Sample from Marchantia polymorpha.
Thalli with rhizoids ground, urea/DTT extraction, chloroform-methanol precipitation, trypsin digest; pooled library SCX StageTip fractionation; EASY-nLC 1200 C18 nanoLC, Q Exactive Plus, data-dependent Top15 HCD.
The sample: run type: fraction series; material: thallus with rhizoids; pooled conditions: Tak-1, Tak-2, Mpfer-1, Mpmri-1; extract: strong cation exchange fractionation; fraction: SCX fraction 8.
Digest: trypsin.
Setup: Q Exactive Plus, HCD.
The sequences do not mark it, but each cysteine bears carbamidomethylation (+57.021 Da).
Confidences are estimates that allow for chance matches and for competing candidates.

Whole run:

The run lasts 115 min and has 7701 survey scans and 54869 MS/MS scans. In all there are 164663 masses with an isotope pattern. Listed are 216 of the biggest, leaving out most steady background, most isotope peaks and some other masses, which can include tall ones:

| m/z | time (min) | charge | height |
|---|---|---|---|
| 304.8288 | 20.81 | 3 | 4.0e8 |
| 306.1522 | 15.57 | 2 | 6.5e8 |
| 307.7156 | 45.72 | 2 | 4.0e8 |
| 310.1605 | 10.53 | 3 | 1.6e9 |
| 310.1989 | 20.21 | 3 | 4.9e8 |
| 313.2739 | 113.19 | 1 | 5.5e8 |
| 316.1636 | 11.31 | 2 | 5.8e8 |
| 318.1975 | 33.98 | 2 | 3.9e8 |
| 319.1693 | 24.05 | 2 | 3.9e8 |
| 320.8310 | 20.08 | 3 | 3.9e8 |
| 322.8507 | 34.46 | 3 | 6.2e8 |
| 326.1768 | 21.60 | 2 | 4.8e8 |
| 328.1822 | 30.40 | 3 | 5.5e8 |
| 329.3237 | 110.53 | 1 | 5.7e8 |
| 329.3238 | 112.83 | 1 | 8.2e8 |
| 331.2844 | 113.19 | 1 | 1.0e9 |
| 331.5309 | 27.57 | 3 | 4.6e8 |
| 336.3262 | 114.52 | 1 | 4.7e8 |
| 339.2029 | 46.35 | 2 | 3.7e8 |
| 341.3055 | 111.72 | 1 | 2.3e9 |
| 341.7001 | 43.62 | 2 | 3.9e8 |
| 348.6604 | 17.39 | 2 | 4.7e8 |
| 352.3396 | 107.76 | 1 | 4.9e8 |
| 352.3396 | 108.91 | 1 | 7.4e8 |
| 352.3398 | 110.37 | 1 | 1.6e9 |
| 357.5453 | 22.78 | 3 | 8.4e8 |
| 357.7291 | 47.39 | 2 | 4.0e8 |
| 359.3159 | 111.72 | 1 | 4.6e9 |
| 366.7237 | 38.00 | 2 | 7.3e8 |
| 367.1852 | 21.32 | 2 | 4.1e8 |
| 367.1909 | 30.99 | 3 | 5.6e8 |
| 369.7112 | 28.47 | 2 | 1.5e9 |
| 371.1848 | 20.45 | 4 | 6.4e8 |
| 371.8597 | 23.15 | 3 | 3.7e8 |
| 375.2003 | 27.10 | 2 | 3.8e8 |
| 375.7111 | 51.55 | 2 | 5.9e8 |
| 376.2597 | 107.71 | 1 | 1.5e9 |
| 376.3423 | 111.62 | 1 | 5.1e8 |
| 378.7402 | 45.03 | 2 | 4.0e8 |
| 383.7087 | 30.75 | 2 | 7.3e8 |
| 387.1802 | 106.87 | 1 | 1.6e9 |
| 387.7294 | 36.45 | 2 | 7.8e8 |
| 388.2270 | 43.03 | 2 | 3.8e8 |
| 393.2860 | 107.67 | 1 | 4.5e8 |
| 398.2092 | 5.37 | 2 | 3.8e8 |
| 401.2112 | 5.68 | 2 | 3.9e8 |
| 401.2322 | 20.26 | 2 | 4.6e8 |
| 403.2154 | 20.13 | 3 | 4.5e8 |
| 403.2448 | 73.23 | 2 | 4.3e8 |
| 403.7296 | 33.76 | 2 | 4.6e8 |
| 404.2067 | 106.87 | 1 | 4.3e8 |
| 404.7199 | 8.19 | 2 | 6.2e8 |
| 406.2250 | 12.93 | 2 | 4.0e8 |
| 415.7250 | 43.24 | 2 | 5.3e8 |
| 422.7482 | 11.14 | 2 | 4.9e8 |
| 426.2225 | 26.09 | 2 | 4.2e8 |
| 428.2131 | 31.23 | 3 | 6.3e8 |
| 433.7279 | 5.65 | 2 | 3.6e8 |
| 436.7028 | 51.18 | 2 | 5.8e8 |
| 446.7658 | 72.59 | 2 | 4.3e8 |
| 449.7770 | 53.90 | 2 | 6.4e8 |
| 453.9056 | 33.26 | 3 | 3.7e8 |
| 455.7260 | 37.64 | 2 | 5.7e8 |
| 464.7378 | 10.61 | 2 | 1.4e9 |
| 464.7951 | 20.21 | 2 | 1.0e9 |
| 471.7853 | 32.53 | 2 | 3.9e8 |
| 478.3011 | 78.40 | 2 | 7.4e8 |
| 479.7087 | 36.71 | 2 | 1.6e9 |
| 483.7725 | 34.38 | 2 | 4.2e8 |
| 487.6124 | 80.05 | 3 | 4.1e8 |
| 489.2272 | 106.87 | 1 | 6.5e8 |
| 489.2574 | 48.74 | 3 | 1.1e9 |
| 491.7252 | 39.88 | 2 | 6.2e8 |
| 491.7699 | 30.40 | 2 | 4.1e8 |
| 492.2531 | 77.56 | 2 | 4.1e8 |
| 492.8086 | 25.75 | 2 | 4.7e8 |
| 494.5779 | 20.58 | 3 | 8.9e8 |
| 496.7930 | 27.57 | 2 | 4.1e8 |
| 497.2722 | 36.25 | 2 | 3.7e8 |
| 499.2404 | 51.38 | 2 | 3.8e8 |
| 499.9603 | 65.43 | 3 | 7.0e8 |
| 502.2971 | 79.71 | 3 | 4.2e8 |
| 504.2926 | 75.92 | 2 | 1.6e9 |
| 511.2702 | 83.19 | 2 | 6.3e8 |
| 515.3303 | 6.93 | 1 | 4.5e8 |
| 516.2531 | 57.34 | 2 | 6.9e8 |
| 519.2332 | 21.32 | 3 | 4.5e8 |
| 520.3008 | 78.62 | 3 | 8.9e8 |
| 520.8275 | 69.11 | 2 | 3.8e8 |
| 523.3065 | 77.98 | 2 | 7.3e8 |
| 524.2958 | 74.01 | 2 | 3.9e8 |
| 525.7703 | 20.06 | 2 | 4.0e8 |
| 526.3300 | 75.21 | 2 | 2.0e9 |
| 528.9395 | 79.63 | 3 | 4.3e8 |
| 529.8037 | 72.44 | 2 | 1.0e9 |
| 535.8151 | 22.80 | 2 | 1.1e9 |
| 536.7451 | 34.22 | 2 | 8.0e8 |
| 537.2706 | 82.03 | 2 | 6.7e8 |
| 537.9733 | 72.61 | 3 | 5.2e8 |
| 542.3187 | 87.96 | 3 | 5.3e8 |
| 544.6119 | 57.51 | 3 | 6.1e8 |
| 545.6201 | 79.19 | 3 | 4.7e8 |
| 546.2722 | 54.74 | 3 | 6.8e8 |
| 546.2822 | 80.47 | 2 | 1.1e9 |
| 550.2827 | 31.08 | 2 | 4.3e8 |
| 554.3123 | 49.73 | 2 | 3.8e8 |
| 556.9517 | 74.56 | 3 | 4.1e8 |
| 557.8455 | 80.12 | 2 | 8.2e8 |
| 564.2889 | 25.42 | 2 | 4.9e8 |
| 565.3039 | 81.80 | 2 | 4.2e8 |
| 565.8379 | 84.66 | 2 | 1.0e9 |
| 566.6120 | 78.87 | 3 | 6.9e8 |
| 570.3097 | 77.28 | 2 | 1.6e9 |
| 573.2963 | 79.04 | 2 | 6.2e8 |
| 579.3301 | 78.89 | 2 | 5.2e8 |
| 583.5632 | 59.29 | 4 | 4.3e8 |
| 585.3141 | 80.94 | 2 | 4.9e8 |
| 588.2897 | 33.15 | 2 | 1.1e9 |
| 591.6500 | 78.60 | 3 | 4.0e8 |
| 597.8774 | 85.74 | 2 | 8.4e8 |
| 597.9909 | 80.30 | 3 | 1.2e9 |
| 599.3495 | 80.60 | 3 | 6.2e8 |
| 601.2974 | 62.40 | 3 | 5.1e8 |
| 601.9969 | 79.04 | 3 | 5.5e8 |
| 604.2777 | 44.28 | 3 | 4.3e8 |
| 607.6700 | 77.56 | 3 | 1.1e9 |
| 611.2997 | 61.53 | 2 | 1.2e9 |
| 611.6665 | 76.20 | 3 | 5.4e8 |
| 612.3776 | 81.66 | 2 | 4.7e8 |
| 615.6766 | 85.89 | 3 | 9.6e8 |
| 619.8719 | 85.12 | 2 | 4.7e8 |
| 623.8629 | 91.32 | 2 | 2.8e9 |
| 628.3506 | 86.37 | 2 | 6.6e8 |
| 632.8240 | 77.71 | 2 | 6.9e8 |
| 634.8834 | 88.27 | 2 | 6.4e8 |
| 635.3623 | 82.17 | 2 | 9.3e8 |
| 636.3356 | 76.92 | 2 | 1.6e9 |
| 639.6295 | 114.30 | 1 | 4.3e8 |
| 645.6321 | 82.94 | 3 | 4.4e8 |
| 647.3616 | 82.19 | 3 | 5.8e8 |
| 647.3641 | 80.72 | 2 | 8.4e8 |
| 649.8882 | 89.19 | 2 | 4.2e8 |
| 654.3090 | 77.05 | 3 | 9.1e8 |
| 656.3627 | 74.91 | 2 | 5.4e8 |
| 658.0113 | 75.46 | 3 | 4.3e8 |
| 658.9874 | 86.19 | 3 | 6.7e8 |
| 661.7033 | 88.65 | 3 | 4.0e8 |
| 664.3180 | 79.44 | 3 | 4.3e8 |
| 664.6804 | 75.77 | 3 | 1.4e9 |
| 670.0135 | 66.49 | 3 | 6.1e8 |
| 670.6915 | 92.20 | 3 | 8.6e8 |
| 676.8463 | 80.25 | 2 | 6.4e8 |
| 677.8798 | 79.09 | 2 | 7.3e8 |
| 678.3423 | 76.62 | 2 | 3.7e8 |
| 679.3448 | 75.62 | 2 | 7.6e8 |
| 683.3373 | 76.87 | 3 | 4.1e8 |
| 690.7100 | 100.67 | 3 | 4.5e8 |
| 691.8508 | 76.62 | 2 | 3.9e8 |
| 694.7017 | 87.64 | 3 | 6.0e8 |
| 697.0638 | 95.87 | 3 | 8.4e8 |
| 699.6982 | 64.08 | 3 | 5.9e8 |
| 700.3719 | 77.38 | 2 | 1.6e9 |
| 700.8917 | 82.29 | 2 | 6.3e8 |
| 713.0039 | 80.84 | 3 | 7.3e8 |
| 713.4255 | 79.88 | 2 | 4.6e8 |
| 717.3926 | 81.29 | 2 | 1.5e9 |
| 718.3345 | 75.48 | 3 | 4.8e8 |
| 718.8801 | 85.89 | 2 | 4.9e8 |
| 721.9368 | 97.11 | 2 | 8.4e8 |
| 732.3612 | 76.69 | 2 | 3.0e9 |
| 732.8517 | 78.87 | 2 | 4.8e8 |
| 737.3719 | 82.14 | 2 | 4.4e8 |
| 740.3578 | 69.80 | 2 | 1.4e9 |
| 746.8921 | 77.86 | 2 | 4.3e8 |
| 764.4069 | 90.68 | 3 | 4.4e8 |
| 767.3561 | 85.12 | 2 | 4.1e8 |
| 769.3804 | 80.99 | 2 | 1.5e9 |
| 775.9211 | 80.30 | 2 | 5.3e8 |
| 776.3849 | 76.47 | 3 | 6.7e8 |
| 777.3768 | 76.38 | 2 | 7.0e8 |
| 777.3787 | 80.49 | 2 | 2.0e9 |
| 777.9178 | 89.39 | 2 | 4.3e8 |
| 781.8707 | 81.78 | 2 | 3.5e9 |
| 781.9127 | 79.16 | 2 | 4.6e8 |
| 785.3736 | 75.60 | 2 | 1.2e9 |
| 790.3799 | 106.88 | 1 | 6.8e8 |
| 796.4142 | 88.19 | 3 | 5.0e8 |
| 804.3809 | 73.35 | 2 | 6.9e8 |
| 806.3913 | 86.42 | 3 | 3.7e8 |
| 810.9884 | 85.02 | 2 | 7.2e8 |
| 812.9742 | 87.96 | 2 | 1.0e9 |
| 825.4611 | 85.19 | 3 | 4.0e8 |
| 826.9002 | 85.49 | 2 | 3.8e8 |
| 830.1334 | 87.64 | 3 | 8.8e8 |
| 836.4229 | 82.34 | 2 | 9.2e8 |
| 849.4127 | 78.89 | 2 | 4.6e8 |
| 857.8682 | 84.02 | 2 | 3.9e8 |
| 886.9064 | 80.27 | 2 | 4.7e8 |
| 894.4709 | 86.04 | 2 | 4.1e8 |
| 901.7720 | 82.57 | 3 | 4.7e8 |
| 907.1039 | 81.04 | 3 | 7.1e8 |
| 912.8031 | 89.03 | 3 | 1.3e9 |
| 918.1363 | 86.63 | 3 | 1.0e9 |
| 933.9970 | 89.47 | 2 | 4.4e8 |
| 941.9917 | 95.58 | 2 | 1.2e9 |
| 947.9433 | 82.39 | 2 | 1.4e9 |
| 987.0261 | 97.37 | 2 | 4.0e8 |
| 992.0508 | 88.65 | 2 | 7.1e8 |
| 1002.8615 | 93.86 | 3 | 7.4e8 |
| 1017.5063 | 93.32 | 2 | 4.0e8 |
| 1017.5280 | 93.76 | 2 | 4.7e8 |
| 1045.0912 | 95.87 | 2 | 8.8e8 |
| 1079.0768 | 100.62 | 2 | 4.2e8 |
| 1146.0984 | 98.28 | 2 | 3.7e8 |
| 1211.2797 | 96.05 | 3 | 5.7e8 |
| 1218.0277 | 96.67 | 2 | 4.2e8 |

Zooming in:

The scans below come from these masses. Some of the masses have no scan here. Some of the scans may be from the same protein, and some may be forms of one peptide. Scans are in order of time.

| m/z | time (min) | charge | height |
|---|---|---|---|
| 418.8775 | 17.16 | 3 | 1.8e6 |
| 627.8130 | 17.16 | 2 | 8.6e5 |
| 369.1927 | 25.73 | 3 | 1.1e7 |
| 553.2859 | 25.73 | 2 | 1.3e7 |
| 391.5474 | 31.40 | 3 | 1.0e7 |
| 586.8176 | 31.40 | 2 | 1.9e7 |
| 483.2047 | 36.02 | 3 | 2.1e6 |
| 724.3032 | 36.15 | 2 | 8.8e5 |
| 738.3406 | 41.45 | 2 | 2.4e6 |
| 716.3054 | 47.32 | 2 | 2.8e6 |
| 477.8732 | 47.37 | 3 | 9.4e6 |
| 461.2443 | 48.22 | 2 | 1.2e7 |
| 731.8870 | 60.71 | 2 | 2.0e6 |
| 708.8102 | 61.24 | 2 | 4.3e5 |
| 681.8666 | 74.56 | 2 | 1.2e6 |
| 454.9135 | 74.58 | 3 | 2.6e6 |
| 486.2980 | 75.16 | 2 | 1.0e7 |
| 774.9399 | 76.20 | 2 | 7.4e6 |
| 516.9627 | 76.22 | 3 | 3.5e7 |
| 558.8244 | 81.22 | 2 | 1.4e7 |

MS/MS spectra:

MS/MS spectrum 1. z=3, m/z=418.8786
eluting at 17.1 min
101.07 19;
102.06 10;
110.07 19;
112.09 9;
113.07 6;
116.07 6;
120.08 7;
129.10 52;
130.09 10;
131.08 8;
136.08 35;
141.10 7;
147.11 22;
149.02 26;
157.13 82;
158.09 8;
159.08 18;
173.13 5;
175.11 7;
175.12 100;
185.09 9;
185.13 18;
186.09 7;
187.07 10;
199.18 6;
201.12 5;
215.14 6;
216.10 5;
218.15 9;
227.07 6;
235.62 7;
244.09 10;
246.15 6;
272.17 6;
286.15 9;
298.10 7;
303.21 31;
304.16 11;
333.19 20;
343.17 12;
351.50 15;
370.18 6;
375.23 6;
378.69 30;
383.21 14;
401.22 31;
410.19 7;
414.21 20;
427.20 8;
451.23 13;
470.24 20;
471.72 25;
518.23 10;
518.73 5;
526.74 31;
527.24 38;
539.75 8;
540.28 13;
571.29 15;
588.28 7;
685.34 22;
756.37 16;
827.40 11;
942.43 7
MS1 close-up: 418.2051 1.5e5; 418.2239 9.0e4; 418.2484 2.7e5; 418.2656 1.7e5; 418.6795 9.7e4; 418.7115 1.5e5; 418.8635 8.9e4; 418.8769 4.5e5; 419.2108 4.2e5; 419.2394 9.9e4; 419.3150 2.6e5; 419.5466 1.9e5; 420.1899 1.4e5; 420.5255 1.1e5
Match: ALQDAANTHSAR - 99%
Peak identities: 175.12: y1, 157.13: a2, 527.24: y10-NH3(2+), 526.74: y10-H2O(2+), 378.69: y7(2+), 471.72: y9(2+), 685.34: y6, 333.19: y3, 470.24: y4, 414.21: y8(2+), 110.07: imm(H), 101.07: imm(Q), 185.13: b2, 159.08: SA internal, 756.37: y7, 571.29: y5, 343.17: y6(2+), 827.40: y8, 244.09: QD internal, 187.07: DA internal, 112.09: imm(R-NH3), 286.15: y5(2+), 158.09: y1-NH3, 131.08: SA-CO internal, 942.43: y9, 186.09: AN internal, 235.62: y4(2+), 370.18: y7-NH3(2+), 246.15: y2, 216.10: NT internal

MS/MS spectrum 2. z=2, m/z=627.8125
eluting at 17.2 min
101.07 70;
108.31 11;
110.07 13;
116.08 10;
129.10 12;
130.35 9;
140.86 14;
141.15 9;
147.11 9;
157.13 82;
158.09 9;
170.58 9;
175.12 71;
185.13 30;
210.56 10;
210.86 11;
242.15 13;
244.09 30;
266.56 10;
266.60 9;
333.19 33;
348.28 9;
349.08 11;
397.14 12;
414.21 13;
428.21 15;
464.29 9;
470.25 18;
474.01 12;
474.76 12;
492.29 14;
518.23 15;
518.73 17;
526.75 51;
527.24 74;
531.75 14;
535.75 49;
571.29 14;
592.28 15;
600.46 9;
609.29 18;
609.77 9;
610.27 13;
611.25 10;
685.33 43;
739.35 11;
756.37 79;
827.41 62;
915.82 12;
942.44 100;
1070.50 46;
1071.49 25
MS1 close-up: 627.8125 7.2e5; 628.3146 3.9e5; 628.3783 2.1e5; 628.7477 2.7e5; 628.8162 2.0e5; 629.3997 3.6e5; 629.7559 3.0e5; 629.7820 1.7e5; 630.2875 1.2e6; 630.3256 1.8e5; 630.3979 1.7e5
The same neutral mass as scan 1, in a different charge state and at about the same time. Recurring here: scan 1's y3, y4, y5, y6, y7, y8, y8(2+) and y9.
Match: ALQDAANTHSAR - 99%
Peak identities: 942.44: y9, 157.13: a2, 756.37: y7, 527.24: y10-NH3(2+), 175.12: y1, 101.07: imm(Q), 827.41: y8, 526.75: y10-H2O(2+), 535.75: y10(2+), 1070.50: y10, 685.33: y6, 333.19: y3, 244.09: QD internal, 185.13: b2, 470.25: y4, 428.21: b4, 571.29: y5, 531.75: b11-H2O(2+), 110.07: imm(H), 242.15: LQ internal, 414.21: y8(2+), 739.35: y7-NH3, 158.09: y1-NH3

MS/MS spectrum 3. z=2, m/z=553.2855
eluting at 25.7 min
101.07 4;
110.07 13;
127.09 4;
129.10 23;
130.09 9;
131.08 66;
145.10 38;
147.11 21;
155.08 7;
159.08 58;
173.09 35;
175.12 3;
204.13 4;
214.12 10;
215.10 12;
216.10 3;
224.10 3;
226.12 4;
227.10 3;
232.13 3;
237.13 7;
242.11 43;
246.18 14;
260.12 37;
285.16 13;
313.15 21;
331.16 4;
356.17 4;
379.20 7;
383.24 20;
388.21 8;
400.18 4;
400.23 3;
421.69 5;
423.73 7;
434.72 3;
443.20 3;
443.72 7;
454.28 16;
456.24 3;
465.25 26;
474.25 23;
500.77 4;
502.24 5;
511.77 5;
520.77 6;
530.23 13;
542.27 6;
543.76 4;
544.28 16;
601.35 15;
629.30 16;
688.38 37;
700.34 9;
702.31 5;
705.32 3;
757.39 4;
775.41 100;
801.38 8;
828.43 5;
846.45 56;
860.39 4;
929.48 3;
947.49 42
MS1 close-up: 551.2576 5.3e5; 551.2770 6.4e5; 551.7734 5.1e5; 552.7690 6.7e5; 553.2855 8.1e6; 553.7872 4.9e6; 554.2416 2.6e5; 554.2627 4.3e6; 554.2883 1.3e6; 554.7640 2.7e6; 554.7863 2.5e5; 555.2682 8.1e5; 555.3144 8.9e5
Match: SATASSFAHVK - 99%
Peak identities: 775.41: y7, 131.08: a2, 159.08: b2, 846.45: y8, 242.11: b3-H2O, 947.49: y9, 145.10: AT-CO internal, 688.38: y6, 260.12: b3, 173.09: AT internal, 465.25: y9-H2O(2+), 129.10: y1-H2O, 474.25: y9(2+), 147.11: y1, 313.15: b4-H2O, 383.24: y3, 454.28: y4, 544.28: precursor-H2O(2+), 246.18: y2, 110.07: imm(H), 130.09: y1-NH3, 388.21: y7(2+), 379.20: y7-H2O(2+), 423.73: y8(2+), 155.08: AT-H2O internal, 237.13: HV internal, 828.43: y8-H2O, 421.69: b9-H2O(2+), 500.77: y10-H2O(2+), 356.17: FAH internal, 400.18: b5-H2O, 331.16: b4, 860.39: b9, 232.13: a3, 705.32: b8-H2O, 929.48: y9-H2O, 443.20: SFAH internal

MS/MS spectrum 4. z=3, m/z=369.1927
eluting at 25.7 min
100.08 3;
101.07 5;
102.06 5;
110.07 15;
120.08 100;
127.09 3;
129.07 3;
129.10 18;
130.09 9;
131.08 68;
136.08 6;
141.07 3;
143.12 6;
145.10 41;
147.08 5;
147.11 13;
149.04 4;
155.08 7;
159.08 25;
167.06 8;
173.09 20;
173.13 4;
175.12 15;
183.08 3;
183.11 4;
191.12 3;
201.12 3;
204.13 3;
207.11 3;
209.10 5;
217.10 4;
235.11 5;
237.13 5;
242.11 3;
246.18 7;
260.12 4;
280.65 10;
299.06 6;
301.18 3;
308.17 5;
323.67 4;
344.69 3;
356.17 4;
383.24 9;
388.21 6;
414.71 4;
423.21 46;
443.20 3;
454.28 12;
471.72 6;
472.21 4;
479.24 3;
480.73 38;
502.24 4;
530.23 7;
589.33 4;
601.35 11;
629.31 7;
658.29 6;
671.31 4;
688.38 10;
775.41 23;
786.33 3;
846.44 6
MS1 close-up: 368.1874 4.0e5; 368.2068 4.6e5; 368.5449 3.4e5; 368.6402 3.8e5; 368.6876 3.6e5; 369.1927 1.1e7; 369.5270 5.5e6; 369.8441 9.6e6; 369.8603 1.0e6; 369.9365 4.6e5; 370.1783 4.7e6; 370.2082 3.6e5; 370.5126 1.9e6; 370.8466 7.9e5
The same neutral mass as scan 3, at another charge and at about the same time. Shared peaks include scan 3's y1, y2, y3, y4, y6, y7, y7(2+) and y8.
Match: SATASSFAHVK - 99%
Peak identities: 120.08: imm(F), 131.08: a2, 145.10: AT-CO internal, 159.08: b2, 775.41: y7, 173.09: AT internal, 129.10: y1-H2O, 110.07: imm(H), 147.11: y1, 454.28: y4, 688.38: y6, 383.24: y3, 130.09: y1-NH3, 155.08: AT-H2O internal, 246.18: y2, 846.44: y8, 388.21: y7(2+), 209.10: AH internal, 235.11: SF internal, 237.13: HV internal, 308.17: AHV internal, 217.10: SF-H2O internal, 260.12: b3, 356.17: FAH internal, 443.20: SFAH internal, 301.18: y5(2+), 141.07: b2-H2O, 207.11: SF-CO internal, 344.69: y6(2+), 242.11: b3-H2O

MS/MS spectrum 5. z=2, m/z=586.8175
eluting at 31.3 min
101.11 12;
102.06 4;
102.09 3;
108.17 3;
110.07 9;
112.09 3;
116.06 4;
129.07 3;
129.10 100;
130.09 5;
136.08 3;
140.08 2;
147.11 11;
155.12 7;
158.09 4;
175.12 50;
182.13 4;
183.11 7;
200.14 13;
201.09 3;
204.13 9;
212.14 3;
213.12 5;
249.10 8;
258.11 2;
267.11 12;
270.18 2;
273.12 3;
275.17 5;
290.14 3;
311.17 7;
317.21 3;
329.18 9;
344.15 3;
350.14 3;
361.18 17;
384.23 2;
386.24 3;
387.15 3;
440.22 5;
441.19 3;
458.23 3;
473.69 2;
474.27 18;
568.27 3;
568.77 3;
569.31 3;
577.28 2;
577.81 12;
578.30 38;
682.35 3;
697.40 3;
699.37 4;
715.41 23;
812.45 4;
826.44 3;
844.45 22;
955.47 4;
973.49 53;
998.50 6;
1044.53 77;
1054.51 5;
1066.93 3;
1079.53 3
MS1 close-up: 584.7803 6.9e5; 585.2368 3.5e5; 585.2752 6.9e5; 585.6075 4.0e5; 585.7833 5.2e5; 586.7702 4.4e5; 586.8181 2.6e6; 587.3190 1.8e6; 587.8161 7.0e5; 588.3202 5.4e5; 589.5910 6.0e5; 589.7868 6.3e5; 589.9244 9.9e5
Match: KAEEQLLADR - 99%
Peak identities: 1044.53: y9, 973.49: y8, 175.12: y1, 578.30: precursor-NH3(2+), 715.41: y6, 844.45: y7, 474.27: y4, 361.18: y3, 200.14: b2, 577.81: precursor-H2O(2+), 101.11: a1, 329.18: b3, 183.11: b2-NH3, 311.17: b3-H2O, 440.22: b4-H2O, 158.09: y1-NH3, 102.06: imm(E), 699.37: b6, 955.47: y8-H2O, 182.13: b2-H2O, 812.45: b7, 201.09: AE internal, 697.40: y6-H2O, 273.12: y2-NH3, 290.14: y2, 387.15: EEQ internal, 568.27: b5-H2O, 112.09: imm(R-NH3), 826.44: y7-H2O, 441.19: b4-NH3, 344.15: y3-NH3, 258.11: EQ internal

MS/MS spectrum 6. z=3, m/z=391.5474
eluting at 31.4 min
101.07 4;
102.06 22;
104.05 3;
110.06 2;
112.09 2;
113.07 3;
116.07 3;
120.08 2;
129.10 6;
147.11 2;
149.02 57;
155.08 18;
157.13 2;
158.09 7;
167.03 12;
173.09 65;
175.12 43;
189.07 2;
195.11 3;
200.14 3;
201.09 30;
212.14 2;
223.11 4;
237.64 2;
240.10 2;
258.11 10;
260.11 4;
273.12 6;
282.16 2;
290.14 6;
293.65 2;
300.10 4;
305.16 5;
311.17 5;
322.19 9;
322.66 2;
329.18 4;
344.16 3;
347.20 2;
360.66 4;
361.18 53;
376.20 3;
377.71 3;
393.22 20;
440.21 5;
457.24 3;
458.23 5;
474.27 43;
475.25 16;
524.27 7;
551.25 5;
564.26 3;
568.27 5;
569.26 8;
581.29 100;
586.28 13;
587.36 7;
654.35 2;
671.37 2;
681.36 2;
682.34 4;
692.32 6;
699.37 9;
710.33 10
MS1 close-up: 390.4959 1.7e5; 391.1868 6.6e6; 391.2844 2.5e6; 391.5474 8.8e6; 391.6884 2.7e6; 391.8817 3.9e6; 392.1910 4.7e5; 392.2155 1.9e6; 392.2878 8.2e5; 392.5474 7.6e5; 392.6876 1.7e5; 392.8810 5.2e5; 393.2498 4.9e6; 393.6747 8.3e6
Same neutral mass as scan 5, in a different charge state and at about the same time. The peaks in common include that scan's b2, b3, b6, y1, y2, y3 and y4.
Match: KAEEQLLADR - 99%
Peak identities: 361.18: y3, 474.27: y4, 175.12: y1, 102.06: imm(E), 586.28: b5, 699.37: b6, 569.26: b5-NH3, 158.09: y1-NH3, 290.14: y2, 273.12: y2-NH3, 440.21: b4-H2O, 568.27: b5-H2O, 311.17: b3-H2O, 682.34: b6-NH3, 101.07: imm(Q), 329.18: b3, 200.14: b2, 457.24: y4-NH3, 344.16: y3-NH3, 112.09: imm(R-NH3), 671.37: a6, 681.36: b6-H2O, 237.64: y4(2+), 282.16: y7(3+), 293.65: b5(2+)

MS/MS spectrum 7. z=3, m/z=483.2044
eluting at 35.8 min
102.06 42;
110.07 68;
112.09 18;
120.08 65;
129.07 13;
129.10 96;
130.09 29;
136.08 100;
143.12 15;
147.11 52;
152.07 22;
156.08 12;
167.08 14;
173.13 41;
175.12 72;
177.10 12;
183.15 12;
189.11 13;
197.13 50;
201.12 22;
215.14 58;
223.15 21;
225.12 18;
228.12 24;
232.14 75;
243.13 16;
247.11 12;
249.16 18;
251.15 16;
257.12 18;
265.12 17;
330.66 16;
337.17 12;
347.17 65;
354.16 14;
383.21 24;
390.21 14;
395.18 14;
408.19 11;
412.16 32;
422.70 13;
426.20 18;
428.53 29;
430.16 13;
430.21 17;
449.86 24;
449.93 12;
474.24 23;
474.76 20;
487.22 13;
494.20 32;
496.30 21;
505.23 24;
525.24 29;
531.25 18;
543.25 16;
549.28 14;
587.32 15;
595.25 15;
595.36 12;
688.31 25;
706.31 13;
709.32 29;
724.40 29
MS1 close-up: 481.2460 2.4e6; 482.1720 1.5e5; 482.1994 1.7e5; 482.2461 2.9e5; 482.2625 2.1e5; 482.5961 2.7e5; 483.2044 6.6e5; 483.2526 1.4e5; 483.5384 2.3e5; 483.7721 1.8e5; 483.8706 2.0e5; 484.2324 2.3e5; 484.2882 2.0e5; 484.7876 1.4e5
Match: EYHIYM(ox)TM(ox)DGR - 99%
Peak identities: 136.08: imm(Y), 232.14: y2, 175.12: y1, 110.07: imm(H), 347.17: y3, 102.06: a1, 412.16: b3-H2O, 494.20: y4, 525.24: b4-H2O, 688.31: b5-H2O, 112.09: imm(R-NH3), 531.25: y5-CH4SO, 265.12: a2, 543.25: b4, 595.25: y5, 706.31: b5

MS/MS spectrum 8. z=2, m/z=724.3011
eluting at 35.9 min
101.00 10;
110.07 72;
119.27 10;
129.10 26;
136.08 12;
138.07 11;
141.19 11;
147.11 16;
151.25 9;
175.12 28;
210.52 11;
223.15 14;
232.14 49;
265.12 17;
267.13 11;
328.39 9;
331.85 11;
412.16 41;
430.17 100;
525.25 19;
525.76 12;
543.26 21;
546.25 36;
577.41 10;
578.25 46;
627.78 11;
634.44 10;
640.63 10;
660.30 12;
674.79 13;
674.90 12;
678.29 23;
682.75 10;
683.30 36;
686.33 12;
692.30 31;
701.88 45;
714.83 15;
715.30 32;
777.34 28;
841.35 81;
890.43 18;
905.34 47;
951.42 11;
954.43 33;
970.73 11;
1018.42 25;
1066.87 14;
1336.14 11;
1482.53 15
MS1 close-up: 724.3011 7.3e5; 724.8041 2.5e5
Same neutral mass as scan 7, at another charge and at about the same time. Recurring here: scan 7's b4, y1 and y2.
Match: EYHIYM(ox)TM(ox)DGR - 98%
Peak identities: 430.17: b3, 841.35: y7-CH4SO, 110.07: imm(H), 232.14: y2, 905.34: y7, 578.25: y9(2+), 412.16: b3-H2O, 546.25: y9-CH4SO(2+), 954.43: y8-CH4SO, 715.30: precursor-H2O(2+), 692.30: precursor-CH4SO(2+), 175.12: y1, 1018.42: y8, 543.26: b4, 525.25: b4-H2O, 265.12: a2, 136.08: imm(Y)

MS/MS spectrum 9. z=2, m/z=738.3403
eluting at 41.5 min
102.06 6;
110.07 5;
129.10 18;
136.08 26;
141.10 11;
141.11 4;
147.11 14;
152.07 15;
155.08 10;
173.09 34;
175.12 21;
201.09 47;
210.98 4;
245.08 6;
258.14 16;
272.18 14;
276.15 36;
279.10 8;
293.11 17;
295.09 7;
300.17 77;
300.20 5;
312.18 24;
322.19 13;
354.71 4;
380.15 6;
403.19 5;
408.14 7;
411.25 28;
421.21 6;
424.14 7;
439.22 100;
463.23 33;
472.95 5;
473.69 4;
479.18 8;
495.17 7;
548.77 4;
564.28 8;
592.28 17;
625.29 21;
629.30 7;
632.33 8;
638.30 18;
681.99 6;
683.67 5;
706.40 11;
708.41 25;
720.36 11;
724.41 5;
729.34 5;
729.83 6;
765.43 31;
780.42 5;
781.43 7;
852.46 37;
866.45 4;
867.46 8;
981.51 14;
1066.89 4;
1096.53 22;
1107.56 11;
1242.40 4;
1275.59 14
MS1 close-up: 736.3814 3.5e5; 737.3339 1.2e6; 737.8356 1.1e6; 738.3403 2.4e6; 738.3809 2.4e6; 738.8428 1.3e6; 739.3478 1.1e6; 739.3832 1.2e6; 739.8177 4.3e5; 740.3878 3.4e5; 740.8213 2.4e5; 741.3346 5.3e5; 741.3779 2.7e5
Match: unknown

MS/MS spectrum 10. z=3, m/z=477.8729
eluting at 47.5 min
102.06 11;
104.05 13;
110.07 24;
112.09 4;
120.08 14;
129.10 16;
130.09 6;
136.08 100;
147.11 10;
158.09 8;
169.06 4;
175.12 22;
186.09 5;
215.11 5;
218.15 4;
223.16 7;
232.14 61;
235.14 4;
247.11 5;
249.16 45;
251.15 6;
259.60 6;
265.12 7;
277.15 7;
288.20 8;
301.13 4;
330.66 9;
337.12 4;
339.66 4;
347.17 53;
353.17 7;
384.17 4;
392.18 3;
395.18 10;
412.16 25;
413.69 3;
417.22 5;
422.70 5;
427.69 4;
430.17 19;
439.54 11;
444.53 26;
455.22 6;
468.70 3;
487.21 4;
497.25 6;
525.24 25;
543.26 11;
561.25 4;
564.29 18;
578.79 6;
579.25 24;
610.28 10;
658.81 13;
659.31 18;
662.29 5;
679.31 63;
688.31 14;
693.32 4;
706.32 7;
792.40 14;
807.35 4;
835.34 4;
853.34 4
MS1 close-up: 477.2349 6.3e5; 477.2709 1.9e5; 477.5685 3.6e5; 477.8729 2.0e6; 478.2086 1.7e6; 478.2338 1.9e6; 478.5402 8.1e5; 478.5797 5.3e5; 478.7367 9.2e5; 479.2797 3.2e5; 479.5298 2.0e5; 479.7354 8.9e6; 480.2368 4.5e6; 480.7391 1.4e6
Relative to scan 8, this peptide measures about 15.99 Da lighter. The peaks in common include that scan's b3, b4, y1 and y2.
Match: EYHIYM(ox)TMDGR - 99%
Peak identities: 136.08: imm(Y), 232.14: y2, 347.17: y3, 249.16: IY-CO internal, 412.16: b3-H2O, 525.24: b4-H2O, 579.25: y5, 110.07: imm(H), 175.12: y1, 430.17: b3, 688.31: b5-H2O, 104.05: imm(M), 543.26: b4, 102.06: a1, 158.09: y1-NH3, 706.32: b5, 277.15: IY internal, 265.12: a2, 223.16: HI-CO internal, 251.15: HI internal, 662.29: y6-CH4SO, 215.11: y2-NH3, 561.25: y5-H2O, 301.13: YH internal, 112.09: imm(R-NH3), 835.34: b6-H2O, 468.70: b7-H2O(2+)

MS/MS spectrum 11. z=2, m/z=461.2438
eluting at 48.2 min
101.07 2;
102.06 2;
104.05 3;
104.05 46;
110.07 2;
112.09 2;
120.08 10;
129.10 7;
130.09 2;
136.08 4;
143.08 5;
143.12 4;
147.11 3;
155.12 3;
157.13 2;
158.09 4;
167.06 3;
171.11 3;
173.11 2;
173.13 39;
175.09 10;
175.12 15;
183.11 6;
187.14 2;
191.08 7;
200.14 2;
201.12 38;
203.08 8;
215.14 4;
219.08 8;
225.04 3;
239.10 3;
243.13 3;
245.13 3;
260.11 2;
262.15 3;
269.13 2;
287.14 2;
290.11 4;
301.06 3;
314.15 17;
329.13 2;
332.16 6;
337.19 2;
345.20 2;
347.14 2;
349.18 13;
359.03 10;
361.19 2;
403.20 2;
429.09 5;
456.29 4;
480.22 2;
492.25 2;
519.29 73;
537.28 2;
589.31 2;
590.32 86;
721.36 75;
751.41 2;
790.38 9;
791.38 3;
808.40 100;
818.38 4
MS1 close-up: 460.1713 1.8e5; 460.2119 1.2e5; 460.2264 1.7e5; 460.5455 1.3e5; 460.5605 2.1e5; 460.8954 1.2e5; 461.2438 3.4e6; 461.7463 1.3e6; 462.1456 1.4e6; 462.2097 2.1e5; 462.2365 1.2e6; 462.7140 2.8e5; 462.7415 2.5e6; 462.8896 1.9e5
Match: ISMAGLSSR - 99%
Peak identities: 808.40: y8, 590.32: y6, 721.36: y7, 519.29: y5, 104.05: imm(M), 173.13: a2, 201.12: b2, 314.15: b3-H2O, 175.12: y1, 349.18: y3, 175.09: MA-CO internal, 790.38: y8-H2O, 203.08: MA internal, 219.08: SM internal, 191.08: SM-CO internal, 183.11: b2-H2O, 143.12: GL-CO internal, 290.11: SMA internal, 158.09: y1-NH3, 262.15: y2, 791.38: y8-NH3, 245.13: y2-NH3, 171.11: GL internal, 260.11: MAG internal, 347.14: SMAG internal, 403.20: b4, 361.19: y7(2+), 112.09: imm(R-NH3)

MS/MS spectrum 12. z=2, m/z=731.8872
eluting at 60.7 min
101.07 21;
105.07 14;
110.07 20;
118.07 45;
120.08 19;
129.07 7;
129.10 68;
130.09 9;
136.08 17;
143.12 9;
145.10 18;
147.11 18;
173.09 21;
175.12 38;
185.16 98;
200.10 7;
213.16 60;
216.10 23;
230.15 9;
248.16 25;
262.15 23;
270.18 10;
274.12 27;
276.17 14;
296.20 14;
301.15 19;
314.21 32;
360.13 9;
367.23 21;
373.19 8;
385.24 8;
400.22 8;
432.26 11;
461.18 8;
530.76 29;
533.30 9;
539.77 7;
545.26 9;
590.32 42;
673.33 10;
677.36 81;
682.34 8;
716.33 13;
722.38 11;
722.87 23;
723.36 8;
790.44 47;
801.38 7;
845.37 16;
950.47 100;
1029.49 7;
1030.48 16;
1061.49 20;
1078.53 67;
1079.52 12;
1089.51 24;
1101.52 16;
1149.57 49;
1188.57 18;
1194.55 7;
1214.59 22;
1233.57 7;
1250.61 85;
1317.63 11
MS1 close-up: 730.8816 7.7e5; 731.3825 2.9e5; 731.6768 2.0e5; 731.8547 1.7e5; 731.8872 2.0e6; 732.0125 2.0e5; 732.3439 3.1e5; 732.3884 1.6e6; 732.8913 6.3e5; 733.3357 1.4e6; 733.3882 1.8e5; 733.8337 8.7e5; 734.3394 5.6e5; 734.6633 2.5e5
Match: VITAQCLSGTGSLR - 99%
Peak identities: 950.47: y9, 185.16: a2, 1250.61: y12, 677.36: y7, 1078.53: y10, 213.16: b2, 1149.57: y11, 790.44: y8, 590.32: y6, 175.12: y1, 314.21: b3, 530.76: y10-H2O(2+), 274.12: CL internal, 216.10: GTG internal, 173.09: TA internal, 101.07: imm(Q), 367.23: b4-H2O, 1061.49: y10-NH3, 301.15: TAQ internal, 145.10: TA-CO internal, 296.20: b3-H2O, 432.26: y4, 673.33: b6, 533.30: y5, 360.13: AQC internal, 461.18: TAQC internal, 385.24: b4, 1233.57: y12-NH3, 539.77: y10(2+), 200.10: AQ internal

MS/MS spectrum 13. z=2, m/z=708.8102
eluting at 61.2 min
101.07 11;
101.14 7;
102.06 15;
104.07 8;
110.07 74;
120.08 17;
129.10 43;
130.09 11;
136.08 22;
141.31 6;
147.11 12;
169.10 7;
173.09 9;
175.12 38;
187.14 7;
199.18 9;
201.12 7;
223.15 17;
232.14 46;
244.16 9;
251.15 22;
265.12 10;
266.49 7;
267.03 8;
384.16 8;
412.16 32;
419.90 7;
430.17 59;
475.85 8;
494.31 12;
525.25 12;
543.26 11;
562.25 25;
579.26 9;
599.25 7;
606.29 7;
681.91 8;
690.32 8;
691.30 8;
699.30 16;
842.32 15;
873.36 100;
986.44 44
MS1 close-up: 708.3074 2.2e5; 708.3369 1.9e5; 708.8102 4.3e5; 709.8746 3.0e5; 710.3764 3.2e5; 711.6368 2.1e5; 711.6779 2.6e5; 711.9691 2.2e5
Match: EYHIYMTMDGR picked at isotope +1 - 99%
Peak identities: 873.36: y7, 110.07: imm(H), 430.17: b3, 232.14: y2, 986.44: y8, 175.12: y1, 412.16: b3-H2O, 562.25: y9(2+), 251.15: HI internal, 136.08: imm(Y), 223.15: HI-CO internal, 699.30: precursor-H2O(2+), 102.06: a1, 525.25: b4-H2O, 543.26: b4, 265.12: a2, 579.26: y5

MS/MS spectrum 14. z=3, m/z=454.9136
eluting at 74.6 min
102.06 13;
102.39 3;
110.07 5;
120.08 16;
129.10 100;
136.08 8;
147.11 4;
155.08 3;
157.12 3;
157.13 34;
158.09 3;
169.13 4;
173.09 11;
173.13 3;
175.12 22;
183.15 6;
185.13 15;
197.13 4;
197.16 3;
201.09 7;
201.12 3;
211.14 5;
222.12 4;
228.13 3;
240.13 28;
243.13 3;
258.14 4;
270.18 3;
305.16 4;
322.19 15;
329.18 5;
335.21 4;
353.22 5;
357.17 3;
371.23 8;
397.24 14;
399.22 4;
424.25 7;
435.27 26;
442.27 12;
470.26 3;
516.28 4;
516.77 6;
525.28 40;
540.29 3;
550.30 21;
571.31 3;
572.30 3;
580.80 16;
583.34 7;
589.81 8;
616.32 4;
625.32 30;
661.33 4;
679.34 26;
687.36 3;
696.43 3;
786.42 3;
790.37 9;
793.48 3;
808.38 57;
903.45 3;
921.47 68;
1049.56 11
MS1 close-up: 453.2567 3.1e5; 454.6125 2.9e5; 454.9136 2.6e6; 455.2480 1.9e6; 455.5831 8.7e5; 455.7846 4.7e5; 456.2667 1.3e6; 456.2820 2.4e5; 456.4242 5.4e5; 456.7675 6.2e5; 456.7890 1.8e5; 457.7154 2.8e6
Match: LAEKLEEDLFR - 99%
Peak identities: 921.47: y7, 808.38: y6, 525.28: y8(2+), 157.13: a2, 625.32: y10(2+), 240.13: EK-H2O internal, 679.34: y5, 435.27: y3, 175.12: y1, 550.30: y4, 580.80: y9-H2O(2+), 120.08: imm(F), 185.13: b2, 322.19: y2, 102.06: imm(E), 442.27: b4, 173.09: AE-CO internal, 1049.56: y8, 790.37: y6-H2O, 589.81: y9(2+), 371.23: EKL internal, 201.09: AE internal, 424.25: b4-H2O, 516.77: y8-NH3(2+), 353.22: EKL-H2O internal, 329.18: AEK internal, 516.28: y8-H2O(2+), 305.16: y2-NH3, 661.33: y5-H2O, 616.32: y10-H2O(2+), 258.14: EK internal, 158.09: y1-NH3, 243.13: LE internal, 903.45: y7-H2O

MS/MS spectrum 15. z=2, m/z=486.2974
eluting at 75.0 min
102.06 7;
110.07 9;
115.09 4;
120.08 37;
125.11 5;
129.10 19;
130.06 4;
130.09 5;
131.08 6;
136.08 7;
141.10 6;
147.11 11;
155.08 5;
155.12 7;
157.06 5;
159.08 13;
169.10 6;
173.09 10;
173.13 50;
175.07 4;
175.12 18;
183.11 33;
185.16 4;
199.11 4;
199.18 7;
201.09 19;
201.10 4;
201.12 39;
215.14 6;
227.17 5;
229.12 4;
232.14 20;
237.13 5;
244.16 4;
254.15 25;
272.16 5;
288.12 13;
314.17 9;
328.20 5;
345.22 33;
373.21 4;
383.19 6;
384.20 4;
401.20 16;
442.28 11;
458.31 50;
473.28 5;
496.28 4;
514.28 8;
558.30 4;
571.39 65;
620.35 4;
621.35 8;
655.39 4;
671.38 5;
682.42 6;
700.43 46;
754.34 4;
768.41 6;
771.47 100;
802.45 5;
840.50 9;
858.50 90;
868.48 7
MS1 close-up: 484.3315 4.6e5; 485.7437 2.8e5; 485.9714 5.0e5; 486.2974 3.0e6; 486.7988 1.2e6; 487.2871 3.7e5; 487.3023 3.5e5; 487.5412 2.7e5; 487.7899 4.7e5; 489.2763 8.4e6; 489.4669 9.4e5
Match: LSAELILGR - 99%
Peak identities: 771.47: y7, 858.50: y8, 571.39: y5, 173.13: a2, 458.31: y4, 700.43: y6, 201.12: b2, 345.22: y3, 183.11: b2-H2O, 254.15: b3-H2O, 232.14: y2, 201.09: AE internal, 175.12: y1, 401.20: b4, 159.08: SA internal, 288.12: SAE internal, 173.09: AE-CO internal, 314.17: AEL internal, 840.50: y8-H2O, 514.28: b5, 199.18: LI-CO internal, 102.06: imm(E), 682.42: y6-H2O, 383.19: b4-H2O, 131.08: SA-CO internal, 328.20: y3-NH3, 227.17: LI internal, 272.16: b3, 373.21: a4, 244.16: a3, 496.28: b5-H2O

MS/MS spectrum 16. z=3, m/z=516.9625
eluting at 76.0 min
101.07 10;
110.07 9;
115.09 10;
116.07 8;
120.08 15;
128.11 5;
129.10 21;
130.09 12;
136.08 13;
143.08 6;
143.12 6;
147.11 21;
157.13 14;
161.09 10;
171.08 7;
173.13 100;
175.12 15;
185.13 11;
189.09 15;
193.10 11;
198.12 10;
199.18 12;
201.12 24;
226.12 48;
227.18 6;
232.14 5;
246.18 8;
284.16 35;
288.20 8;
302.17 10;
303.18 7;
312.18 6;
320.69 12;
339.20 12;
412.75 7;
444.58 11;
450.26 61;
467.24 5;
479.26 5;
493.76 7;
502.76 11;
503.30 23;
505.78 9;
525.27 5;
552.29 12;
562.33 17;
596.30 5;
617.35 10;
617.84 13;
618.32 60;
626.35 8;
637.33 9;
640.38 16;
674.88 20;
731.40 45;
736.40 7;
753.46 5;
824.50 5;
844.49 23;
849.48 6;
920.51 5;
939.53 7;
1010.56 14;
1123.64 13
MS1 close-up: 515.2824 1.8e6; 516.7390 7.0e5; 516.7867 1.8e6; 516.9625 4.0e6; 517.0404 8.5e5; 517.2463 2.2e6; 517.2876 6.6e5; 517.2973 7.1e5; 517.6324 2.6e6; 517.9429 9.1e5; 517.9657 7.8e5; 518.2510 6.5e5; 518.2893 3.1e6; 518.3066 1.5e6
Match: TVPQLADAIHSAVVK - 99%
Peak identities: 173.13: y3(2+), 450.26: y13(3+), 201.12: b2, 147.11: y1, 129.10: y1-H2O, 674.88: y13(2+), 562.33: y11(2+), 640.38: y6, 1010.56: y10, 617.84: y12-NH3(2+), 1123.64: y11, 130.09: y1-NH3, 320.69: y6(2+), 339.20: PQL internal, 101.07: imm(Q), 617.35: y12-H2O(2+), 110.07: imm(H), 505.78: y10(2+), 246.18: y2, 626.35: y12(2+), 939.53: y9, 412.75: y8(2+), 312.18: y6-NH3(2+), 596.30: PQLADA internal, 824.50: y8, 525.27: PQLAD internal, 753.46: y7

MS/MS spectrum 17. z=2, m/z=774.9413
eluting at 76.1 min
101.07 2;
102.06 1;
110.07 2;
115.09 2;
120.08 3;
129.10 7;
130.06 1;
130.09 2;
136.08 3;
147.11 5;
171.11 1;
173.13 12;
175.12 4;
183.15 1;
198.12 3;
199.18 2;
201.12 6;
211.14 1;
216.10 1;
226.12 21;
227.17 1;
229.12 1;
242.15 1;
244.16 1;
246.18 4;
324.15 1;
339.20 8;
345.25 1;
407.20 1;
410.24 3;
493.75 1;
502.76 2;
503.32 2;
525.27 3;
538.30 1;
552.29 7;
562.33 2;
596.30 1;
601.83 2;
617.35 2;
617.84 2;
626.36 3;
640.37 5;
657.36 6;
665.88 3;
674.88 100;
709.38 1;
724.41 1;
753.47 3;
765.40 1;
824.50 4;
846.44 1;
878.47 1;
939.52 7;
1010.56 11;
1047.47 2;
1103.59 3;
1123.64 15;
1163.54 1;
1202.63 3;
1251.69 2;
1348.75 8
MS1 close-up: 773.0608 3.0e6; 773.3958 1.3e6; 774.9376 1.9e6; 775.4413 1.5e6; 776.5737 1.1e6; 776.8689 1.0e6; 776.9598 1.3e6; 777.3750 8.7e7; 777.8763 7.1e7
Same neutral mass as scan 16, at another charge and at about the same time. The peaks in common include that scan's y6, y8, y9, y10, y11, y11(2+), y12(2+) and y13(2+).
Match: TVPQLADAIHSAVVK - 99%
Peak identities: 674.88: y13(2+), 226.12: PQ internal, 1123.64: y11, 173.13: a2, 1010.56: y10, 1348.75: y13, 339.20: PQL internal, 939.52: y9, 129.10: y1-H2O, 201.12: b2, 147.11: y1, 640.37: y6, 824.50: y8, 246.18: y2, 410.24: PQLA internal, 198.12: PQ-CO internal, 665.88: y13-H2O(2+), 626.36: y12(2+), 525.27: PQLAD internal, 617.84: y12-NH3(2+), 101.07: imm(Q), 503.32: y5, 130.09: y1-NH3, 562.33: y11(2+), 110.07: imm(H), 617.35: y12-H2O(2+), 724.41: y14(2+), 596.30: PQLADA internal, 171.11: AV internal, 345.25: y3, 242.15: QL internal

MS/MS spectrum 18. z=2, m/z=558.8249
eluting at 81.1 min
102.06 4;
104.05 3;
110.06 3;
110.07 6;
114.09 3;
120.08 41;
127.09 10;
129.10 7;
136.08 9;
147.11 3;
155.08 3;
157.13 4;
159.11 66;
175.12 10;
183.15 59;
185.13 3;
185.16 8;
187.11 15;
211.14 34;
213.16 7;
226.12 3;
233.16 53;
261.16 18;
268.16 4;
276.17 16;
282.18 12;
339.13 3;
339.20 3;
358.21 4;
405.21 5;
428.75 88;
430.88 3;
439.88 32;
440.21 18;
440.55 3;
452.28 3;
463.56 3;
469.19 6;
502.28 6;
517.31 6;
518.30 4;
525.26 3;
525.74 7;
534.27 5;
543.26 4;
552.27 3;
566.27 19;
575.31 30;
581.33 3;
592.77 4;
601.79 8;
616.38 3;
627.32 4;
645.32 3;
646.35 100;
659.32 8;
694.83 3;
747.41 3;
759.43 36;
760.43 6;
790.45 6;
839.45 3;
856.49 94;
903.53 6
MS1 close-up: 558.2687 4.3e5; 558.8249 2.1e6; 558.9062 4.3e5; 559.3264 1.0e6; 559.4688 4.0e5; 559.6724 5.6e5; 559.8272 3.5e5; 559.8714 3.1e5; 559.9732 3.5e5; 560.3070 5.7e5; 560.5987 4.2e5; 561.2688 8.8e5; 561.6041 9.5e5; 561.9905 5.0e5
Match: IFPLAGLETR - 99%
Peak identities: 646.35: y6, 856.49: y8, 428.75: y8(2+), 183.15: PL-CO internal, 233.16: a2, 120.08: imm(F), 759.43: y7, 211.14: PL internal, 575.31: y5, 261.16: b2, 276.17: y2, 282.18: PLA internal, 175.12: y1, 502.28: y9(2+), 405.21: y3, 358.21: b3, 102.06: imm(E), 157.13: LA-CO internal, 339.20: PLAG internal, 839.45: y8-NH3, 581.33: PLAGLE internal, 452.28: PLAGL internal, 185.13: LA internal

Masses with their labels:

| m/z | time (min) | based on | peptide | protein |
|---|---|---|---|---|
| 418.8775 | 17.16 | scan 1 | ALQDAANTHSAR | TMPIT-like protein (A0A176VQG6) |
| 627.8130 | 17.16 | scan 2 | ALQDAANTHSAR | TMPIT-like protein (A0A176VQG6) |
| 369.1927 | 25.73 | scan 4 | SATASSFAHVK | Aspartate aminotransferase (A0A176WMD2) |
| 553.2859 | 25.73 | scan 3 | SATASSFAHVK | Aspartate aminotransferase (A0A176WMD2) |
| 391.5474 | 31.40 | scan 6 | KAEEQLLADR | Aspartate aminotransferase (A0A176WMD2) |
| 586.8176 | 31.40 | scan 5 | KAEEQLLADR | Aspartate aminotransferase (A0A176WMD2) |
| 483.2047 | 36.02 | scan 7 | EYHIYM(ox)TM(ox)DGR | Aspartate aminotransferase (A0A176WMD2) |
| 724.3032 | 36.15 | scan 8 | EYHIYM(ox)TM(ox)DGR | Aspartate aminotransferase (A0A176WMD2) |
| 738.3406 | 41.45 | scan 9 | unknown | - |
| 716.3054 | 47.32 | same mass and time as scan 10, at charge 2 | EYHIYM(ox)TMDGR | Aspartate aminotransferase (A0A176WMD2) |
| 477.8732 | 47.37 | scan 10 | EYHIYM(ox)TMDGR | Aspartate aminotransferase (A0A176WMD2) |
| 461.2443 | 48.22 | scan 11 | ISMAGLSSR | Aspartate aminotransferase (A0A176WMD2) |
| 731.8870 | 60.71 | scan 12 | VITAQCLSGTGSLR | Aspartate aminotransferase (A0A176WMD2) |
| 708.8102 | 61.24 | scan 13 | EYHIYMTMDGR picked at isotope +1 | Aspartate aminotransferase (A0A176WMD2) |
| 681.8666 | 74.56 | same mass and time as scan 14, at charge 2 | LAEKLEEDLFR | TMPIT-like protein (A0A176VQG6) |
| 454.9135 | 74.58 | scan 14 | LAEKLEEDLFR | TMPIT-like protein (A0A176VQG6) |
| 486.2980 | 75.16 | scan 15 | LSAELILGR | Aspartate aminotransferase (A0A176WMD2) |
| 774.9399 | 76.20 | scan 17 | TVPQLADAIHSAVVK | Aspartate aminotransferase (A0A176WMD2) |
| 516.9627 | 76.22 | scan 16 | TVPQLADAIHSAVVK | Aspartate aminotransferase (A0A176WMD2) |
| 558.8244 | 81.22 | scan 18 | IFPLAGLETR | Aspartate aminotransferase (A0A176WMD2) |

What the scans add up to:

- Scans 1, 2 and 14: 2 peptides of TMPIT-like protein (AXG93_2423s1310, A0A176VQG6). These scans cover residues 316-327 and 364-374 of its 658 residues.
- Scans 3, 4, 5, 6, 7, 8, 10, 11, 12, 13, 15, 16, 17 and 18: 8 peptides of Aspartate aminotransferase (AXG93_1593s1780, A0A176WMD2). These scans cover residues 110-120, 165-174, 192-200, 210-223, 252-261 and 482-516 of its 519 residues.